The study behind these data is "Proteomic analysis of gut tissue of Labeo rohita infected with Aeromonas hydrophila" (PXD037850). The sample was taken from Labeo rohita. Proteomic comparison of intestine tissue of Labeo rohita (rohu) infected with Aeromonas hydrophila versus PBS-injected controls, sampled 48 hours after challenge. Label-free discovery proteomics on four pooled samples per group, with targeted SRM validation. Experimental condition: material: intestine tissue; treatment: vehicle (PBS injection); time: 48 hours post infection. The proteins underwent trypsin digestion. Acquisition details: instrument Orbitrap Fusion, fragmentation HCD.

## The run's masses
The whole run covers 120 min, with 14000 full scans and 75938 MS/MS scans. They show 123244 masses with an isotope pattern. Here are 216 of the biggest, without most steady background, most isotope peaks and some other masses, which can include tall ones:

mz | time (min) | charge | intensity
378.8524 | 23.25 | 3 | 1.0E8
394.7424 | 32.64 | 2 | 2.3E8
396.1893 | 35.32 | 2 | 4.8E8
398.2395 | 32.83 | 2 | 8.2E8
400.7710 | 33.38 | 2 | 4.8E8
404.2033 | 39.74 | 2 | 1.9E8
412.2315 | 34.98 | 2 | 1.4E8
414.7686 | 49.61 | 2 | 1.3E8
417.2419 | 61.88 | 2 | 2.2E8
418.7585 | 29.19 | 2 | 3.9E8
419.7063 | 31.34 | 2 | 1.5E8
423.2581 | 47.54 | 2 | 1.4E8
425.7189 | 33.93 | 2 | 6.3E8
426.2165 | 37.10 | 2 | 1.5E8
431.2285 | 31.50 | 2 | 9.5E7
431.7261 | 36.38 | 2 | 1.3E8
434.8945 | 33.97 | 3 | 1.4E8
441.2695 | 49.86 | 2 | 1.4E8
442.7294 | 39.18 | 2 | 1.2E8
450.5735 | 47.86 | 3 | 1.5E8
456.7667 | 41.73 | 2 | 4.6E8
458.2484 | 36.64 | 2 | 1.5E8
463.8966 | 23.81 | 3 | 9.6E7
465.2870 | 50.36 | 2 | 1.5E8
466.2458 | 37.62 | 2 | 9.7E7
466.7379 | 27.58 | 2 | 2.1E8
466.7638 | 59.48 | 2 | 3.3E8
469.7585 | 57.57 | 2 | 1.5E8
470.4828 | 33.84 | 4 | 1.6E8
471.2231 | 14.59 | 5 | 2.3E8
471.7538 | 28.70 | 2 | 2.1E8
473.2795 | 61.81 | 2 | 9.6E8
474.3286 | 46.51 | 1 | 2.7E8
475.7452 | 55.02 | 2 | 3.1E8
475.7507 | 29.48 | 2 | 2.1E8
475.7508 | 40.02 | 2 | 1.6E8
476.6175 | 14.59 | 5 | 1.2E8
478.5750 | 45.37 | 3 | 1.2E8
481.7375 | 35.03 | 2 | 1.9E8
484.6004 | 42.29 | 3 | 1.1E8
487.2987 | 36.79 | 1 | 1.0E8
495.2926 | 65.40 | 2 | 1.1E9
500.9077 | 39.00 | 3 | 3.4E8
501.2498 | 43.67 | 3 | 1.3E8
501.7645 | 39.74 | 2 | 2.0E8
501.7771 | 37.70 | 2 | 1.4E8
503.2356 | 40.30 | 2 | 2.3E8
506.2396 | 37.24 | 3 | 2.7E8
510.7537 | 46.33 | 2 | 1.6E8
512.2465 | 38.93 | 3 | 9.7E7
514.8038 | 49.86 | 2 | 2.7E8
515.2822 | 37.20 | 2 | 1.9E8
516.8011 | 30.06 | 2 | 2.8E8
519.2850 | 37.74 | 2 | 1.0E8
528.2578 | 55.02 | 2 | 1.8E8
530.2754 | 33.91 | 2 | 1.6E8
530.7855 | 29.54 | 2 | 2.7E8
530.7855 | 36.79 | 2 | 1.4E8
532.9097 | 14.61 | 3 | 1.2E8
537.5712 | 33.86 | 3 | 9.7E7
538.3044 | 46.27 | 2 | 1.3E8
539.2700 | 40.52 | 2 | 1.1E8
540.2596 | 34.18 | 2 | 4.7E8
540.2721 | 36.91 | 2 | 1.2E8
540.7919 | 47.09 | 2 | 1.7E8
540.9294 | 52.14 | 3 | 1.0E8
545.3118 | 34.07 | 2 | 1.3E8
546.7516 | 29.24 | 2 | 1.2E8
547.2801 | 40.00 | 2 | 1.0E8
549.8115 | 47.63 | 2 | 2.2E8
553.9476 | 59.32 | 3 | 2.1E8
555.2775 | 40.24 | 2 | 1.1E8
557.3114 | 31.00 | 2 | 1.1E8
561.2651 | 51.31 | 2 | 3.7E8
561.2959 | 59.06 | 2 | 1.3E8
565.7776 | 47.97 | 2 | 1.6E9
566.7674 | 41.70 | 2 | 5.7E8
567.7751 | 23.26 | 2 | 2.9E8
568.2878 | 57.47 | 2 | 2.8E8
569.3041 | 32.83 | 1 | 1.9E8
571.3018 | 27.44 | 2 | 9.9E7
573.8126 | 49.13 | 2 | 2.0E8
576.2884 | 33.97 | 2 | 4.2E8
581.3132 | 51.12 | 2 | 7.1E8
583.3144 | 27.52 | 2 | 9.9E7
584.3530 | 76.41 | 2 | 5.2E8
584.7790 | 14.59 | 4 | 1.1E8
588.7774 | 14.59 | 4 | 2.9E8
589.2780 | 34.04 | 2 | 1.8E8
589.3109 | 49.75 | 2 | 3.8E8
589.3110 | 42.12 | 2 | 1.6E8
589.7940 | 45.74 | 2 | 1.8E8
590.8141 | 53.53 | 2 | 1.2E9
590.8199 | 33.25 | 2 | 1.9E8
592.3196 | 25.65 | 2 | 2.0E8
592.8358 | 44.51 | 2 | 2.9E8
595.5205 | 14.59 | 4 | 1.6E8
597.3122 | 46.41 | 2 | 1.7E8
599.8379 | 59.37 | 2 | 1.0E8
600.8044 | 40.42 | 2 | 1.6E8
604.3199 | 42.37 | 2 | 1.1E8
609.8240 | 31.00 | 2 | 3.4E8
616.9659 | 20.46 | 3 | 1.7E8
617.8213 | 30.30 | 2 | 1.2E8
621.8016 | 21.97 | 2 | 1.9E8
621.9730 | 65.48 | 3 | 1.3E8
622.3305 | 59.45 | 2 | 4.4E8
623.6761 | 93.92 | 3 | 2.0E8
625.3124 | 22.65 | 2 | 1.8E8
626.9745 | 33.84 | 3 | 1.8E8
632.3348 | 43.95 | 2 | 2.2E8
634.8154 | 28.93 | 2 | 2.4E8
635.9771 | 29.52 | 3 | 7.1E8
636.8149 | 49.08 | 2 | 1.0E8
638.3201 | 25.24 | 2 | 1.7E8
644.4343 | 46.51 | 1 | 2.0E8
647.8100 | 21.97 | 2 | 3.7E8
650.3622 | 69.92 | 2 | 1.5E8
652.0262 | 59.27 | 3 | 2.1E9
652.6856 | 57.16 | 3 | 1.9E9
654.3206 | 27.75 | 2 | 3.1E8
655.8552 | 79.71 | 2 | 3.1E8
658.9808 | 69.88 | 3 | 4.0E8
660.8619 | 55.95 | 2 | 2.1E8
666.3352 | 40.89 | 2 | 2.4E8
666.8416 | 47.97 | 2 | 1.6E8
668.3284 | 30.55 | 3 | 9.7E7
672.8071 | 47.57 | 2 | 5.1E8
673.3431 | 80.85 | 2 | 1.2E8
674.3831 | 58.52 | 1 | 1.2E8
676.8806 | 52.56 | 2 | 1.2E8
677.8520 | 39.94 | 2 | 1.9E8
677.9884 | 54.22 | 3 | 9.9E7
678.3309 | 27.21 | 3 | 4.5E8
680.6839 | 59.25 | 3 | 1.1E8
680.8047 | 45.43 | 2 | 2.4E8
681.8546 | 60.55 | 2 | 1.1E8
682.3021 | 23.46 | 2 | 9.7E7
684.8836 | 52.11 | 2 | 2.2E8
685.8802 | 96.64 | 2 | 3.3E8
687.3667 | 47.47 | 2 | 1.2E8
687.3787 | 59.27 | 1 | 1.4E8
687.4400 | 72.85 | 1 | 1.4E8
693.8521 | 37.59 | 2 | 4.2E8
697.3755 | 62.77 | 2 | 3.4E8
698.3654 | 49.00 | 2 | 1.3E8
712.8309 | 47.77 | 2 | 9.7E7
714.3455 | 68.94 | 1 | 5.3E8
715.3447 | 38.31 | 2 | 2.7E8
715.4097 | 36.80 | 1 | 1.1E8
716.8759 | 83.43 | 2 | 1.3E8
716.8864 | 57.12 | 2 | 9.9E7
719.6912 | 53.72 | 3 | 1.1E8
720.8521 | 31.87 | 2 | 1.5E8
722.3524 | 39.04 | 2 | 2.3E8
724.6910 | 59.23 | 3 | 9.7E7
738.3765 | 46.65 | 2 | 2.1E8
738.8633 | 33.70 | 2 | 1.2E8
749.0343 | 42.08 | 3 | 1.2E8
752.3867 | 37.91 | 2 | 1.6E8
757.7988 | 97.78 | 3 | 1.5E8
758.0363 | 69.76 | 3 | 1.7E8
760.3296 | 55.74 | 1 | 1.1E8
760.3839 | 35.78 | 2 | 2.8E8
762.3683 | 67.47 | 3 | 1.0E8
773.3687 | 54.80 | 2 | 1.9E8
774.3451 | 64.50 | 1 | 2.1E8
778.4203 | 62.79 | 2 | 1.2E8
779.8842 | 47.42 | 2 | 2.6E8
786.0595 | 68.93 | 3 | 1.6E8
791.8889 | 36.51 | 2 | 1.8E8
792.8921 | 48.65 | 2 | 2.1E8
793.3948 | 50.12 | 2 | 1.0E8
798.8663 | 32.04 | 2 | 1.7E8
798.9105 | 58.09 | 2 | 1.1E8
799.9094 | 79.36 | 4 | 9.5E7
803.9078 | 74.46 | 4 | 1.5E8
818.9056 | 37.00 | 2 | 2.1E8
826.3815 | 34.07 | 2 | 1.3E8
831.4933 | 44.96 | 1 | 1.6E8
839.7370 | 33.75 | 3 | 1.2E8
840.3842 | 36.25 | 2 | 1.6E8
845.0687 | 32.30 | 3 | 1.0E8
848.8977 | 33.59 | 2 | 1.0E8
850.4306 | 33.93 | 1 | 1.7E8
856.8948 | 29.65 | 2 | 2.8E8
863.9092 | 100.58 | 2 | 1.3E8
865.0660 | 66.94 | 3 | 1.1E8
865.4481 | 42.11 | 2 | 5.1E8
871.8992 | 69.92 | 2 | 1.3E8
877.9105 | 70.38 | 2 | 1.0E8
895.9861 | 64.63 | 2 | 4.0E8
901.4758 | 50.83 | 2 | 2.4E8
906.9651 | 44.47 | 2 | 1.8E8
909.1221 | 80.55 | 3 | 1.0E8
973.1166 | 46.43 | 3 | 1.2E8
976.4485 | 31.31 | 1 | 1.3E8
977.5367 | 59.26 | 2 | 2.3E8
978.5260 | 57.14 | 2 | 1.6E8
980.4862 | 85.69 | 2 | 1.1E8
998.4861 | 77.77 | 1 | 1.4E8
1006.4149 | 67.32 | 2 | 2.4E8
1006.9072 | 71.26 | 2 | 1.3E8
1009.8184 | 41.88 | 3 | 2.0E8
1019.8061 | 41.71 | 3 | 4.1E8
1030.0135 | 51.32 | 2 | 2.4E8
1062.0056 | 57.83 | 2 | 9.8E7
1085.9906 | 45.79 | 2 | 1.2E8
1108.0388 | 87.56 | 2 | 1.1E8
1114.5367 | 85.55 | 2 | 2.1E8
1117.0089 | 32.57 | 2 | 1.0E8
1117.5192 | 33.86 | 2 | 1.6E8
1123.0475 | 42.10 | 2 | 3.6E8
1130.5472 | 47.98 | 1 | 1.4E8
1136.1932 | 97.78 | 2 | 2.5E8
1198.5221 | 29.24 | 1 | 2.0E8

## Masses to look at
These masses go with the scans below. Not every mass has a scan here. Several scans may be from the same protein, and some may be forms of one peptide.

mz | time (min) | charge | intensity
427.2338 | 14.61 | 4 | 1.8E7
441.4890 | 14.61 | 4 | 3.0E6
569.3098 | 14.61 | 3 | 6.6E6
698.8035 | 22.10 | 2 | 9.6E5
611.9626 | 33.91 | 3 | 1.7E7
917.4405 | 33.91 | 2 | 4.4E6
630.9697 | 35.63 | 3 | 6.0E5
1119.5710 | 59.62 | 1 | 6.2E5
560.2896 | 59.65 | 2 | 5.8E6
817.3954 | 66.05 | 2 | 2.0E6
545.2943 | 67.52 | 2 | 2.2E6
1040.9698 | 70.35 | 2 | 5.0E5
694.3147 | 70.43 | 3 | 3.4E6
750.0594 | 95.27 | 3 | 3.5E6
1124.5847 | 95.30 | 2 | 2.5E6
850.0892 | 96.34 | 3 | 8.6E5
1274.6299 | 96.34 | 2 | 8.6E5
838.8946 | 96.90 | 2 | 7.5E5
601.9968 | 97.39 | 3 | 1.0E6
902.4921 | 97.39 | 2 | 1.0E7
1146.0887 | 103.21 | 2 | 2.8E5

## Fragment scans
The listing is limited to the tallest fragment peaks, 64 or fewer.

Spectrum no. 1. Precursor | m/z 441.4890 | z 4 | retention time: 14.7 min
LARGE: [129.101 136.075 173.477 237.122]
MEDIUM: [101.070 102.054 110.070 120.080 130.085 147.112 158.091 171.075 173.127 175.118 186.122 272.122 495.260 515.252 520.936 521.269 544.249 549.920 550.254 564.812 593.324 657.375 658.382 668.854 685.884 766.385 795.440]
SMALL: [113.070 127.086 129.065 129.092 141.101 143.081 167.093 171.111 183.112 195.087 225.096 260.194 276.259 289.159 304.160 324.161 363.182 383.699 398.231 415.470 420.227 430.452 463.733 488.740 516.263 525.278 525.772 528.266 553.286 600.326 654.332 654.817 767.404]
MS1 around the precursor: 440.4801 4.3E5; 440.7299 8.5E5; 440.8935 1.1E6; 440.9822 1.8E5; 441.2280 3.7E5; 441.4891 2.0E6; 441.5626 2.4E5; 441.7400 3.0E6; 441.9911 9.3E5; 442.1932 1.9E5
Best candidate: GATYGKPVH[Carbamidomethyl]HGVNQIK
Conf.: very likely, 85%
From: 60S ribosomal protein L15 (H4Q32_005685, A0ABQ8LP69)
Peak annotations:
147.112 y1
260.194 y2
658.382 y6
795.440 y7
398.231 y7(2+)
495.260 y8(2+)
593.324 y10(2+)
657.375 y11(2+)
685.884 y12(2+)
767.404 y13(2+)
129.065 b2
553.286 b10(2+)
129.101 y1-18
130.085 y1-17
101.070 a2
528.266 internal PVH[Carbamidomethyl]H
110.070 H immonium
136.075 Y immonium

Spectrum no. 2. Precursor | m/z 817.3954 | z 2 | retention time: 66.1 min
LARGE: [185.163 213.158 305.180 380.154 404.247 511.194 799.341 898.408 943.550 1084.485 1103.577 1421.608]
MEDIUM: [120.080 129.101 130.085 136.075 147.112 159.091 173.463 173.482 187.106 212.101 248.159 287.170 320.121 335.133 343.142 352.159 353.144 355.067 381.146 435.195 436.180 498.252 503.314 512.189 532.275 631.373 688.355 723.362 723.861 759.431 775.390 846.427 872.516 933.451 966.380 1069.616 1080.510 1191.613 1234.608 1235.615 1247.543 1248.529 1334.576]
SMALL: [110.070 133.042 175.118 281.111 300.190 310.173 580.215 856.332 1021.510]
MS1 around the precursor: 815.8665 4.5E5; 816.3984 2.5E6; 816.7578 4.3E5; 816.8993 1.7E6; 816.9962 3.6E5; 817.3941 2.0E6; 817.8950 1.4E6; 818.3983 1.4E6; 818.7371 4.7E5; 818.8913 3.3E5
Best candidate: VLSSYWVGEDSTYK
Conf.: near certain, 99%
From: 60S ribosomal protein L15 (H4Q32_005685, A0ABQ8LP69)
Peak annotations:
147.112 y1
310.173 y2
498.252 y4
799.341 y7
898.408 y8
1084.485 y9
1247.543 y10
1334.576 y11
1421.608 y12
213.158 b2
300.190 b3
129.101 y1-18
130.085 y1-17
532.275 b5-18
185.163 a2
136.075 Y immonium
159.091 W immonium

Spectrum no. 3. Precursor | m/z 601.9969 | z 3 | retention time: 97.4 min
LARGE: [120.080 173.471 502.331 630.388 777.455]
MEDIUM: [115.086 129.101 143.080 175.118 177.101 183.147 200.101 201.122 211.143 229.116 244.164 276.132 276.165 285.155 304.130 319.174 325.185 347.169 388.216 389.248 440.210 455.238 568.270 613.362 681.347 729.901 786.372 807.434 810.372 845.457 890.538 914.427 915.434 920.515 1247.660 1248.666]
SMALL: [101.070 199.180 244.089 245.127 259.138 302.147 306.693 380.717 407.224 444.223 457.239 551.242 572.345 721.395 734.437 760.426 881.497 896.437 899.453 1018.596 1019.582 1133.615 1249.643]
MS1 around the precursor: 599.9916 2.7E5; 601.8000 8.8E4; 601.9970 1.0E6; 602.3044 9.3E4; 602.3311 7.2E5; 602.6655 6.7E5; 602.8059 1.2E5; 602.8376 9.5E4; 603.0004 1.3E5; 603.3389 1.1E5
Best candidate: AAGFPLNDQLFQLITR
Conf.: near certain, 99%
From: Synaptosomal-associated protein (ROHU_011900, A0A498LHL4)
Peak annotations:
175.118 y1
276.165 y2
389.248 y3
502.331 y4
630.388 y5
777.455 y6
890.538 y7
1018.596 y8
1133.615 y9
1247.660 y10
143.080 b2
200.101 b3
347.169 b4
444.223 b5
786.372 b8
914.427 b9
259.138 y2-17
613.362 y5-17
306.693 y5-18(2+)
760.426 y6-17
380.717 y6-17(2+)
115.086 a2
319.174 a4
183.147 internal PL-28
211.143 internal PL
244.089 internal DQ
245.127 internal FP
276.132 internal FQ
302.147 internal GFP
325.185 internal PLN
440.210 internal PLND
568.270 internal PLNDQ
681.347 internal PLNDQL
101.070 Q immonium
120.080 F immonium
1248.666 y10+i

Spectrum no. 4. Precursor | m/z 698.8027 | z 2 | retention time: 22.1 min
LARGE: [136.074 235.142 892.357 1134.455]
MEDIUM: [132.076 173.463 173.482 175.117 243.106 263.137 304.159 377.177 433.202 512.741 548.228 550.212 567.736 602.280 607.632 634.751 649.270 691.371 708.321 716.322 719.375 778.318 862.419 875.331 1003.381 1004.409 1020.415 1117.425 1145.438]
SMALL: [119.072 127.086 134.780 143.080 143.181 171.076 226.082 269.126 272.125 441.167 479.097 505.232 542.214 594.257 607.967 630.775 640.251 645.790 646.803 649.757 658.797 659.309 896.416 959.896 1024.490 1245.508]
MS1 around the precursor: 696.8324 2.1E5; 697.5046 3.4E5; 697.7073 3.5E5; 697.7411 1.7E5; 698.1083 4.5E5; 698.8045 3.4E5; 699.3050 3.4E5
Best candidate: YVNQNETDEER
Conf.: near certain, 99%
From: Synaptosomal-associated protein (ROHU_011900, A0A498LHL4)
Peak annotations:
175.117 y1
304.159 y2
433.202 y3
548.228 y4
649.270 y5
778.318 y6
892.357 y7
1020.415 y8
1134.455 y9
567.736 y9(2+)
263.137 b2
377.177 b3
505.232 b4
875.331 y7-17
1003.381 y8-17
1117.425 y9-17
235.142 a2
243.106 internal NQ
136.074 Y immonium

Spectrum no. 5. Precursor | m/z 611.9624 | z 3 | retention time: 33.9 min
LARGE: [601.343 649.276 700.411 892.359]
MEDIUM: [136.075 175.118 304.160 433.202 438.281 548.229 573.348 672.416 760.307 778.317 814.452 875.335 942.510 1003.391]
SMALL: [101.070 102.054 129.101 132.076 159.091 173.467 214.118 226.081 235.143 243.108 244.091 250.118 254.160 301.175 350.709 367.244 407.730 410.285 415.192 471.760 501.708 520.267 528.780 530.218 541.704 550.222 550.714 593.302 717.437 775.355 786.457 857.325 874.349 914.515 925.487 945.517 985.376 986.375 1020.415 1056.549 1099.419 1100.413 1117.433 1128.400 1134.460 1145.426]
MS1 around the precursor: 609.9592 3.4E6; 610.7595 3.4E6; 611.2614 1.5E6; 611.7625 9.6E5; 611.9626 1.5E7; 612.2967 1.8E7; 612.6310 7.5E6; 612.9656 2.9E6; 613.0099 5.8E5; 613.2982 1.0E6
Against scan 4, the neutral mass is about 437.27 Da heavier. Shared peaks include scan 4's y2, y3, y4, y5, y6, y7, y8 and y9. Moved by the same mass: scan 4's b2 to 700.411 (b6 here), b3 to 814.452 (b7 here), b4 to 942.510 (b8 here).
Best candidate: RPLAYVNQNETDEER
Conf.: near certain, 99%
From: Synaptosomal-associated protein (ROHU_011900, A0A498LHL4)
Peak annotations:
175.118 y1
304.160 y2
433.202 y3
548.229 y4
649.276 y5
778.317 y6
892.359 y7
1020.415 y8
1134.460 y9
254.160 b2
367.244 b3
438.281 b4
601.343 b5
301.175 b5(2+)
700.411 b6
350.709 b6(2+)
814.452 b7
407.730 b7(2+)
942.510 b8
471.760 b8(2+)
1056.549 b9
528.780 b9(2+)
593.302 b10(2+)
415.192 y3-18
530.218 y4-18
760.307 y6-18
874.349 y7-18
875.335 y7-17
1003.391 y8-17
501.708 y8-18(2+)
1117.433 y9-17
925.487 b8-17
520.267 b9-17(2+)
410.285 a4
573.348 a5
672.416 a6
786.457 a7
914.515 a8
214.118 internal VN
226.081 internal NE-18
243.108 internal NQ
244.091 internal NE
101.070 Q immonium
102.054 E immonium
136.075 Y immonium

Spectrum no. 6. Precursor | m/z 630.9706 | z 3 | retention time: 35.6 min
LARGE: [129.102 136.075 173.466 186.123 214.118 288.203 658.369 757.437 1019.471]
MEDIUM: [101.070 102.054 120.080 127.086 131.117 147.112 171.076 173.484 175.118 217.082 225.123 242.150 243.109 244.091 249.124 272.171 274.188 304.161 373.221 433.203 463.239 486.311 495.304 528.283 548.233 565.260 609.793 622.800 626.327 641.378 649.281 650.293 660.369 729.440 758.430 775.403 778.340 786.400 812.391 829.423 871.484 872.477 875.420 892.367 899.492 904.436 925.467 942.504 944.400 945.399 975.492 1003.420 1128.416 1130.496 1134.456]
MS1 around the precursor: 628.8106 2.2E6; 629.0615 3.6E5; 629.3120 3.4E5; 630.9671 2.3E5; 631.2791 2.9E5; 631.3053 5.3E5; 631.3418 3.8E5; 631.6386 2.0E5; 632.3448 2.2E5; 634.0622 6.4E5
Compared with scan 5, the neutral mass is about 57.02 Da heavier. The peaks in common include that scan's y1, y2, y3, y4, y5, y7 and y9. Shifted by that mass: scan 5's b4 to 495.304, b5 to 658.369, b6 to 757.437, b7 to 871.484.
Best candidate: [Carbamidomethyl]-RPLAYVNQNETDEER
Conf.: likely, 65%
From: Synaptosomal-associated protein (ROHU_011900, A0A498LHL4), if the peptide is right
Peak annotations:
175.118 y1
304.161 y2
433.203 y3
548.233 y4
649.281 y5
892.367 y7
1134.456 y9
495.304 b4
658.369 b5
757.437 b6
871.484 b7
729.440 a6
101.070 Q immonium
102.054 E immonium
136.075 Y immonium

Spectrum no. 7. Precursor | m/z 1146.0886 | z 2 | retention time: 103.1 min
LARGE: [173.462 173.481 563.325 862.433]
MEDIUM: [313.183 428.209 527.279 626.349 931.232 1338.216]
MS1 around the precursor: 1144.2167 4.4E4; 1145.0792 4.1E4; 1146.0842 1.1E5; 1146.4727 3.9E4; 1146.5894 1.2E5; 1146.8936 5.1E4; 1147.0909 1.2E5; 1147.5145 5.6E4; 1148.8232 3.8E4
Best candidate: [Carbamyl]-GLVDVVSNIDQFVPSDPPPPR
Conf.: long shot, 35%
From: Synaptosomal-associated protein (ROHU_011900, A0A498LHL4), if the peptide is right
Peak annotations:
563.325 y5
862.433 y8
313.183 b3
428.209 b4
527.279 b5
626.349 b6

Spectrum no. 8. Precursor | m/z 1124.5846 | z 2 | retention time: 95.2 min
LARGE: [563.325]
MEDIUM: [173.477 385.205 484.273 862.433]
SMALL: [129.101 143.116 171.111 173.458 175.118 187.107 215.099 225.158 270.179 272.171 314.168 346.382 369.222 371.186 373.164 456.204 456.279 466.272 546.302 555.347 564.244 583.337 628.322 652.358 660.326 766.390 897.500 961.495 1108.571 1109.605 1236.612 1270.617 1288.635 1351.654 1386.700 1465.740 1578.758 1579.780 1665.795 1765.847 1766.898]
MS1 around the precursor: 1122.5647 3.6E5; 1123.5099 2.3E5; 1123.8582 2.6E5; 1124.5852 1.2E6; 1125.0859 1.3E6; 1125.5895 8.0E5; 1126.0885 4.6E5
Best candidate: GLVDVVSNIDQFVPSDPPPPR
Conf.: near certain, 99%
From: Synaptosomal-associated protein (ROHU_011900, A0A498LHL4)
Peak annotations:
175.118 y1
272.171 y2
369.222 y3
466.272 y4
563.325 y5
862.433 y8
961.495 y9
1108.571 y10
1236.612 y11
1351.654 y12
1578.758 y14
1665.795 y15
171.111 b2
270.179 b3
385.205 b4
484.273 b5
583.337 b6
897.500 b9
1386.700 b13
546.302 y5-17
652.358 b7-18
1270.617 b12-17
1465.740 b14-18
1765.847 b17-17
143.116 a2
456.279 a5
555.347 a6
187.107 internal VS
215.099 internal VD
314.168 internal VDV

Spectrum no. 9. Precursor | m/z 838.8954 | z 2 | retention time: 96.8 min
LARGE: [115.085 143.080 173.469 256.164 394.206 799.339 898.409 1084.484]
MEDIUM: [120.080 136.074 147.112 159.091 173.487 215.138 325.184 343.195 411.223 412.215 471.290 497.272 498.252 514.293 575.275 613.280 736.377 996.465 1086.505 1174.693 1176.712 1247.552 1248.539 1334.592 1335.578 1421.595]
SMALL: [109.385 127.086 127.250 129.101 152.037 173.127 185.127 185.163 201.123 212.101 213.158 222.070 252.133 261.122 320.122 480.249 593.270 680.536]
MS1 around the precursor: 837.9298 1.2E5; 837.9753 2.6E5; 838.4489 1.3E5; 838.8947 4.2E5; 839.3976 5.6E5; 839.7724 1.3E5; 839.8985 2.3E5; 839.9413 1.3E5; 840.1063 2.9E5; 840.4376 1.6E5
Against scan 2, the neutral mass is about 43.00 Da heavier. Shared peaks include scan 2's y1, y4, y7, y8, y9, y10, y11 and y12. Moved by the same mass: that scan's b2 to 256.164, b3 to 343.195.
Best candidate: [Carbamyl]-VLSSYWVGEDSTYK
Conf.: very likely, 90%
From: 60S ribosomal protein L15 (H4Q32_005685, A0ABQ8LP69)
Peak annotations:
147.112 y1
411.223 y3
498.252 y4
613.280 y5
799.339 y7
898.409 y8
1084.484 y9
1247.552 y10
1334.592 y11
1421.595 y12
143.080 b1
256.164 b2
343.195 b3
129.101 y1-18
480.249 y4-18
325.184 b3-18
412.215 b4-18
575.275 b5-18
1248.539 b11-18
115.085 a1
173.127 internal LS-28
201.123 internal LS
136.074 Y immonium
159.091 W immonium

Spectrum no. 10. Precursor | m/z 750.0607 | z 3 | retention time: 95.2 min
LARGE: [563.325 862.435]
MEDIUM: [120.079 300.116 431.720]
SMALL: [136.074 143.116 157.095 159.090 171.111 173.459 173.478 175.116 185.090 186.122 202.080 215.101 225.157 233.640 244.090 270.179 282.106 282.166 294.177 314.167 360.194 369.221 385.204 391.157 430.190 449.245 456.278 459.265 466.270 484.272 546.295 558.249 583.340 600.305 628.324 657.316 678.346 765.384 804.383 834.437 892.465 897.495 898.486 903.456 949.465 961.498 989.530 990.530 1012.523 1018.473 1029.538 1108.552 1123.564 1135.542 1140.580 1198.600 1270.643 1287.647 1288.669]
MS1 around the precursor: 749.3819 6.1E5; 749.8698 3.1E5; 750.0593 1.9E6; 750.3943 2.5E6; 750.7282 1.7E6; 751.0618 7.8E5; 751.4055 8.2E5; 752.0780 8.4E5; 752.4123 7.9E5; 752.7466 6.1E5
The same neutral mass as scan 8, at another charge and at about the same time. Shared peaks include scan 8's b6, b9, y1, y3, y4, y5, y8 and y9.
Best candidate: GLVDVVSNIDQFVPSDPPPPR
Conf.: near certain, 99%
From: Synaptosomal-associated protein (ROHU_011900, A0A498LHL4)
Peak annotations:
175.116 y1
369.221 y3
466.270 y4
233.640 y4(2+)
563.325 y5
282.166 y5(2+)
678.346 y6
765.384 y7
862.435 y8
431.720 y8(2+)
961.498 y9
171.111 b2
270.179 b3
385.204 b4
484.272 b5
583.340 b6
897.495 b9
1012.523 b10
1140.580 b11
1287.647 b12
449.245 y4-17
546.295 y5-17
143.116 a2
456.278 a5
157.095 internal PS-28
185.090 internal PS
202.080 internal SN
215.101 internal VD
244.090 internal DQ
282.106 internal PSD-18
300.116 internal PSD
314.167 internal VDV
391.157 internal DQF
430.190 internal SNID
120.079 F immonium

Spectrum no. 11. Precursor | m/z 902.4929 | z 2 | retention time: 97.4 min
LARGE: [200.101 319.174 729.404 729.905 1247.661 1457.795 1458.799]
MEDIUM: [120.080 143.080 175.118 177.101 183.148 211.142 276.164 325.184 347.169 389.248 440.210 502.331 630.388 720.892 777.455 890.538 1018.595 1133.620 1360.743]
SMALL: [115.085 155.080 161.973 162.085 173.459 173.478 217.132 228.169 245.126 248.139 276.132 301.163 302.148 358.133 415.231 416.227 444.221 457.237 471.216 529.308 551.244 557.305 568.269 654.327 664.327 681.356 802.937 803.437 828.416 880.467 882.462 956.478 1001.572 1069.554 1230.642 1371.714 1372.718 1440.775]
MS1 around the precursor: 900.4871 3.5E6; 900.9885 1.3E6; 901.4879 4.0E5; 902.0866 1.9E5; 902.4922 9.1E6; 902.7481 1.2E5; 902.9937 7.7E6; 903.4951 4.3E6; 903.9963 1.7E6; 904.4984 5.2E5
The same neutral mass as scan 3, in a different charge state and at about the same time. Recurring here: that scan's y3, y4, y5, y6, y7, y8, y9 and y10.
Best candidate: AAGFPLNDQLFQLITR
Conf.: near certain, 99%
From: Synaptosomal-associated protein (ROHU_011900, A0A498LHL4)
Peak annotations:
175.118 y1
276.164 y2
389.248 y3
502.331 y4
630.388 y5
777.455 y6
890.538 y7
1018.595 y8
1133.620 y9
1247.661 y10
1360.743 y11
1457.795 y12
729.404 y12(2+)
802.937 y13(2+)
143.080 b2
200.101 b3
347.169 b4
444.221 b5
557.305 b6
1001.572 y8-17
1230.642 y10-17
1440.775 y12-17
720.892 y12-17(2+)
115.085 a2
319.174 a4
416.227 a5
529.308 a6
183.148 internal PL-28
211.142 internal PL
217.132 internal FP-28
245.126 internal FP
248.139 internal FQ-28
276.132 internal FQ
302.148 internal GFP
325.184 internal PLN
358.133 internal NDQ
415.231 internal GFPL
440.210 internal PLND
471.216 internal LNDQ
568.269 internal PLNDQ
681.356 internal PLNDQL
120.080 F immonium
729.905 y12(2+)+i
1458.799 y12+i

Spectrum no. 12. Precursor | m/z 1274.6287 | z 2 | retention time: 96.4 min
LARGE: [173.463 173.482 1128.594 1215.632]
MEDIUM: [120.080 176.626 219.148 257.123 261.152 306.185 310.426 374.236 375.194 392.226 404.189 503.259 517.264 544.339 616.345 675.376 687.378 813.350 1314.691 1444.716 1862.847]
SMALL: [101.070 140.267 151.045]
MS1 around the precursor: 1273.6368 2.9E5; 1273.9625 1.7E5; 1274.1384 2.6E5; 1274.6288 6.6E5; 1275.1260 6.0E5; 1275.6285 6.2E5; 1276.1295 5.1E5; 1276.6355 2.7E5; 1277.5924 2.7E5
Best candidate: VFQQLAGDDMEVSPNELMGILNK
Conf.: very likely, 90%
From: Synaptosomal-associated protein (ROHU_011900, A0A498LHL4)
Peak annotations:
261.152 y2
374.236 y3
544.339 y5
675.376 y6
1128.594 y10
1215.632 y11
1314.691 y12
375.194 b3
503.259 b4
616.345 b5
687.378 b6
219.148 a2
257.123 internal QQ
404.189 internal FQQ
101.070 Q immonium
120.080 F immonium

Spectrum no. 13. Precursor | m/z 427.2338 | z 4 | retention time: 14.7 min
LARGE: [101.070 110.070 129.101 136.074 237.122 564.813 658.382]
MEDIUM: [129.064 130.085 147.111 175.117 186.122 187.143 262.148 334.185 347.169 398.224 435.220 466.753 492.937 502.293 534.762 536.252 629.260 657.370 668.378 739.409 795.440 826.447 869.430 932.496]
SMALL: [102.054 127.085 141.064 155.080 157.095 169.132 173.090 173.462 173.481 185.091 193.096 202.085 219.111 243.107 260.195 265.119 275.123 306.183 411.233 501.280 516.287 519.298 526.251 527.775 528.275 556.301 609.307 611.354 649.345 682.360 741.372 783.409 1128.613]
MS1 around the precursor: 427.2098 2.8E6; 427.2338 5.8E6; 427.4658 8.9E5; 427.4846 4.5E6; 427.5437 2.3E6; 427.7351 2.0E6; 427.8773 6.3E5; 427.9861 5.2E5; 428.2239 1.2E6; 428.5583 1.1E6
Against scan 1, this peptide measures about 57.02 Da lighter. Recurring here: that scan's b2, y1, y2, y6, y7 and y7(2+). Moved by the same mass, divided by the ion's charge: that scan's y8(2+) to 466.753, y10(2+) to 564.813, y12(2+) to 657.370.
Best candidate: GATYGKPVHHGVNQIK
Conf.: near certain, 99%
From: 60S ribosomal protein L15 (H4Q32_005685, A0ABQ8LP69)
Peak annotations:
147.111 y1
260.195 y2
502.293 y4
658.382 y6
795.440 y7
398.224 y7(2+)
932.496 y8
466.753 y8(2+)
516.287 y9(2+)
1128.613 y10
564.813 y10(2+)
657.370 y12(2+)
492.937 y13(3+)
129.064 b2
129.101 y1-18
130.085 y1-17
556.301 y10-17(2+)
101.070 a2
155.080 internal AT-18
157.095 internal GV
173.090 internal AT
186.122 internal GK
243.107 internal NQ
275.123 internal HH
334.185 internal PVH
110.070 H immonium
136.074 Y immonium

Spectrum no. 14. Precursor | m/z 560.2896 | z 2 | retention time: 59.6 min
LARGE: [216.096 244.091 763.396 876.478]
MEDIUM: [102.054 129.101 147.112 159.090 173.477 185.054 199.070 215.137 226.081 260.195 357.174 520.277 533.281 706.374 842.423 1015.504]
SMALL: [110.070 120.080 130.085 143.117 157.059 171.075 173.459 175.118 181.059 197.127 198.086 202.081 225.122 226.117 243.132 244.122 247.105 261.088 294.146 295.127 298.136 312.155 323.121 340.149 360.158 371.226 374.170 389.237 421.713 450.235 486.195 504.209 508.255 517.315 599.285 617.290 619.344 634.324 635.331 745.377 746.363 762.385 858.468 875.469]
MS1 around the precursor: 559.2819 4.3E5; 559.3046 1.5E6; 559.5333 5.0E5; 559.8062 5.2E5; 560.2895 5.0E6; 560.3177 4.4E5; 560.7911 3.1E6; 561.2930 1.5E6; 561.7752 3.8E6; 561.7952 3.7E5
Best candidate: NELGSVMELK
Conf.: near certain, 99%
From: TBC1 domain family member 10B-like protein (ROHU_001971, A0A498P048)
Peak annotations:
147.112 y1
260.195 y2
389.237 y3
520.277 y4
619.344 y5
706.374 y6
763.396 y7
876.478 y8
244.091 b2
357.174 b3
129.101 y1-18
130.085 y1-17
371.226 y3-18
746.363 y7-17
858.468 y8-18
226.081 b2-18
340.149 b3-17
216.096 a2
215.137 internal EL-28
225.122 internal EL-18
243.132 internal EL
261.088 internal ME
360.158 internal VME
374.170 internal MEL
102.054 E immonium

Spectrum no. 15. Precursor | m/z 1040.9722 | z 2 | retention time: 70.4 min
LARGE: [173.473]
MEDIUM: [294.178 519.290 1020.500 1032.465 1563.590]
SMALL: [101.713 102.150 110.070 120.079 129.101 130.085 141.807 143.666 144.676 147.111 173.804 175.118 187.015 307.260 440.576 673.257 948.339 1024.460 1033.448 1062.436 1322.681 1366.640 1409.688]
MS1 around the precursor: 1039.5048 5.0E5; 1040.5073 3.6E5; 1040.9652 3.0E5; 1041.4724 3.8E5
Best candidate: SFDADHSGMIGSDELPGAFK
Conf.: very likely, 90%
From: Synaptosomal-associated protein (ROHU_011900, A0A498LHL4)
Peak annotations:
147.111 y1
294.178 y2
519.290 y5
1020.500 y10
673.257 b6
948.339 b9
129.101 y1-18
130.085 y1-17
1032.465 precursor-17(2+)
110.070 H immonium
120.079 F immonium

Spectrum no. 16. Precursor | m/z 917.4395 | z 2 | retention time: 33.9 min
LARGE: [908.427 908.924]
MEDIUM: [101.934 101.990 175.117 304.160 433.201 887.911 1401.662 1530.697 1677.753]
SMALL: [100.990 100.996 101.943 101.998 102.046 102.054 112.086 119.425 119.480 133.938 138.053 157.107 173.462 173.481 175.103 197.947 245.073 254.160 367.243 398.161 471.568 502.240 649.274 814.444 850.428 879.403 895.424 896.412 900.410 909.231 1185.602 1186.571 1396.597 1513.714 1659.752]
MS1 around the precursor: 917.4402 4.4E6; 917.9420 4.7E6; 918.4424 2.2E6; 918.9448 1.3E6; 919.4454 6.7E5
Same neutral mass as scan 5, in a different charge state and at about the same time. The peaks in common include scan 5's b2, b3, b7, y1, y2, y3 and y5.
Best candidate: RPLAYVNQNETDEER
Conf.: near certain, 99%
From: Synaptosomal-associated protein (ROHU_011900, A0A498LHL4)
Peak annotations:
175.117 y1
304.160 y2
433.201 y3
649.274 y5
1396.597 y11
1677.753 y14
254.160 b2
367.243 b3
814.444 b7
1185.602 b10
1401.662 b12
1530.697 b13
1659.752 b14
157.107 y1-18
908.427 precursor-18(2+)
908.924 precursor-17(2+)
245.073 internal DE
102.054 E immonium
112.086 R-17 immonium

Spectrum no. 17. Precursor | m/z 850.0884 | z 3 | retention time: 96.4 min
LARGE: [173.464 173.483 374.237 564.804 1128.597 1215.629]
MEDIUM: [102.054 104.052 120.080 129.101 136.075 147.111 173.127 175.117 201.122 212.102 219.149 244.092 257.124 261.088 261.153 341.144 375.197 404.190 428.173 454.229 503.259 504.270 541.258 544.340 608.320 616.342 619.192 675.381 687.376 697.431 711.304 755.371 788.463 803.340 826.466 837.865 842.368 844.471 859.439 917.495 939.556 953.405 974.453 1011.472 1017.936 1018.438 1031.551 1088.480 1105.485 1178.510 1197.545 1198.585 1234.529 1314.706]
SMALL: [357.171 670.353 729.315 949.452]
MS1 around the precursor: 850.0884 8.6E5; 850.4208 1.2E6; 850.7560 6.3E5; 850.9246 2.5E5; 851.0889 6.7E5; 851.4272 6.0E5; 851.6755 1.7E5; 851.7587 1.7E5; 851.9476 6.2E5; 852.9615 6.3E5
Same neutral mass as scan 12, at another charge and at about the same time. Shared peaks include that scan's b6, y2, y3, y5, y6, y10, y11 and y12.
Best candidate: VFQQLAGDDMEVSPNELMGILNK
Conf.: near certain, 99%
From: Synaptosomal-associated protein (ROHU_011900, A0A498LHL4)
Peak annotations:
147.111 y1
261.153 y2
374.237 y3
544.340 y5
675.381 y6
788.463 y7
917.495 y8
1031.551 y9
1128.597 y10
564.804 y10(2+)
1215.629 y11
608.320 y11(2+)
1314.706 y12
375.197 b3
503.259 b4
616.342 b5
687.376 b6
974.453 b9
1105.485 b10
1234.529 b11
129.101 y1-18
670.353 b6-17
219.149 a2
212.102 internal PN
244.092 internal NE
257.124 internal QQ
261.088 internal ME
341.144 internal PNE
357.171 internal NEL
404.190 internal FQQ
428.173 internal SPNE
454.229 internal PNEL
102.054 E immonium
104.052 M immonium
120.080 F immonium

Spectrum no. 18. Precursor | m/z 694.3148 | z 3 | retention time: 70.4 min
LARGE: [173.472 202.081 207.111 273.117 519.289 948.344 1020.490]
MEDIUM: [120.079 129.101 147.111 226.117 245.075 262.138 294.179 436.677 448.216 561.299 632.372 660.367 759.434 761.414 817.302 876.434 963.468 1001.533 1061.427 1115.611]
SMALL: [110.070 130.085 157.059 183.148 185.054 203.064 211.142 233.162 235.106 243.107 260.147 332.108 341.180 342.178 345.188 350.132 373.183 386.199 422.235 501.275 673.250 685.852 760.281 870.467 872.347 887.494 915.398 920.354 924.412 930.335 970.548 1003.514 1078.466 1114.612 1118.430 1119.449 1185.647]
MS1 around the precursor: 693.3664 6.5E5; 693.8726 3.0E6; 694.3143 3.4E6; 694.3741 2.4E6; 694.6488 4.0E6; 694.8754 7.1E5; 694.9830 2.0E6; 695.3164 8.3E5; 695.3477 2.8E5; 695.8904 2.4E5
The same neutral mass as scan 15, in a different charge state and at about the same time. Shared peaks include that scan's b6, b9, y1, y2, y5 and y10.
Best candidate: SFDADHSGMIGSDELPGAFK
Conf.: near certain, 99%
From: Synaptosomal-associated protein (ROHU_011900, A0A498LHL4)
Peak annotations:
147.111 y1
294.179 y2
422.235 y4
519.289 y5
260.147 y5(2+)
632.372 y6
761.414 y7
876.434 y8
963.468 y9
1020.490 y10
235.106 b2
350.132 b3
673.250 b6
760.281 b7
817.302 b8
948.344 b9
1061.427 b10
129.101 y1-18
130.085 y1-17
915.398 y18-17(2+)
930.335 b9-18
207.111 a2
920.354 a9
183.148 internal LP-28
185.054 internal SD-18
203.064 internal SD
211.142 internal LP
226.117 internal PGA
245.075 internal DE
332.108 internal SDE
373.183 internal PGAF
110.070 H immonium
120.079 F immonium
Apparently also in the isolation window: SNALNQVVLWDK, charge 2, m/z 693.87; its peaks: b2 202.081, y2 262.138, b3 273.117, b4 386.199, y3 448.216, y4 561.299, y5 660.367, y6 759.434, y7 887.494, y8 1001.533, y9 1114.612, y10 1185.647

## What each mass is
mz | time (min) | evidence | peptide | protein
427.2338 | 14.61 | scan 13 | GATYGKPVHHGVNQIK | 60S ribosomal protein L15 (A0ABQ8LP69)
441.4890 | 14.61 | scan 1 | GATYGKPVH[Carbamidomethyl]HGVNQIK | 60S ribosomal protein L15 (A0ABQ8LP69)
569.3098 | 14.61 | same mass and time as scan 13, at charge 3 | GATYGKPVHHGVNQIK | 60S ribosomal protein L15 (A0ABQ8LP69)
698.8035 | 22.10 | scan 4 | YVNQNETDEER | Synaptosomal-associated protein (A0A498LHL4)
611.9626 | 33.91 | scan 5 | RPLAYVNQNETDEER | Synaptosomal-associated protein (A0A498LHL4)
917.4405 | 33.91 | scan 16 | RPLAYVNQNETDEER | Synaptosomal-associated protein (A0A498LHL4)
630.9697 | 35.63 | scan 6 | [Carbamidomethyl]-RPLAYVNQNETDEER (uncertain) | Synaptosomal-associated protein (A0A498LHL4), if the peptide is right
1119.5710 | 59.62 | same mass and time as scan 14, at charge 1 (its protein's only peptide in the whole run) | NELGSVMELK | TBC1 domain family member 10B-like protein (A0A498P048) (rests on one peptide)
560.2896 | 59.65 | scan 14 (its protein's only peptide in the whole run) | NELGSVMELK | TBC1 domain family member 10B-like protein (A0A498P048) (rests on one peptide)
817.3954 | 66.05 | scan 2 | VLSSYWVGEDSTYK | 60S ribosomal protein L15 (A0ABQ8LP69)
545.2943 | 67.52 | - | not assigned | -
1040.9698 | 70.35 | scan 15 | SFDADHSGMIGSDELPGAFK | Synaptosomal-associated protein (A0A498LHL4)
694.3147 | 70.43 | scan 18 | SFDADHSGMIGSDELPGAFK | Synaptosomal-associated protein (A0A498LHL4)
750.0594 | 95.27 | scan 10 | GLVDVVSNIDQFVPSDPPPPR | Synaptosomal-associated protein (A0A498LHL4)
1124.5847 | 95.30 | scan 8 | GLVDVVSNIDQFVPSDPPPPR | Synaptosomal-associated protein (A0A498LHL4)
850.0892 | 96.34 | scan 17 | VFQQLAGDDMEVSPNELMGILNK | Synaptosomal-associated protein (A0A498LHL4)
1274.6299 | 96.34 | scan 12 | VFQQLAGDDMEVSPNELMGILNK | Synaptosomal-associated protein (A0A498LHL4)
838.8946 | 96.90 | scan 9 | [Carbamyl]-VLSSYWVGEDSTYK | 60S ribosomal protein L15 (A0ABQ8LP69)
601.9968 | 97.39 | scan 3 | AAGFPLNDQLFQLITR | Synaptosomal-associated protein (A0A498LHL4)
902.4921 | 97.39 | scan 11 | AAGFPLNDQLFQLITR | Synaptosomal-associated protein (A0A498LHL4)
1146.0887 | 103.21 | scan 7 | [Carbamyl]-GLVDVVSNIDQFVPSDPPPPR (only a guess) | Synaptosomal-associated protein (A0A498LHL4), if the peptide is right

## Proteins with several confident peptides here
- Scans 1, 2, 9 and 13: 2 peptides of 60S ribosomal protein L15 (H4Q32_005685, A0ABQ8LP69). These scans cover residues 78-93 and 115-128 of its 204 residues.
- Scans 3, 4, 5, 8, 10, 11, 12, 15, 16, 17 and 18: 6 peptides of Synaptosomal-associated protein (ROHU_011900, A0A498LHL4). These scans cover residues 10-45, 50-72 and 126-161 of its 369 residues. Scans 6 and 7 may belong here too.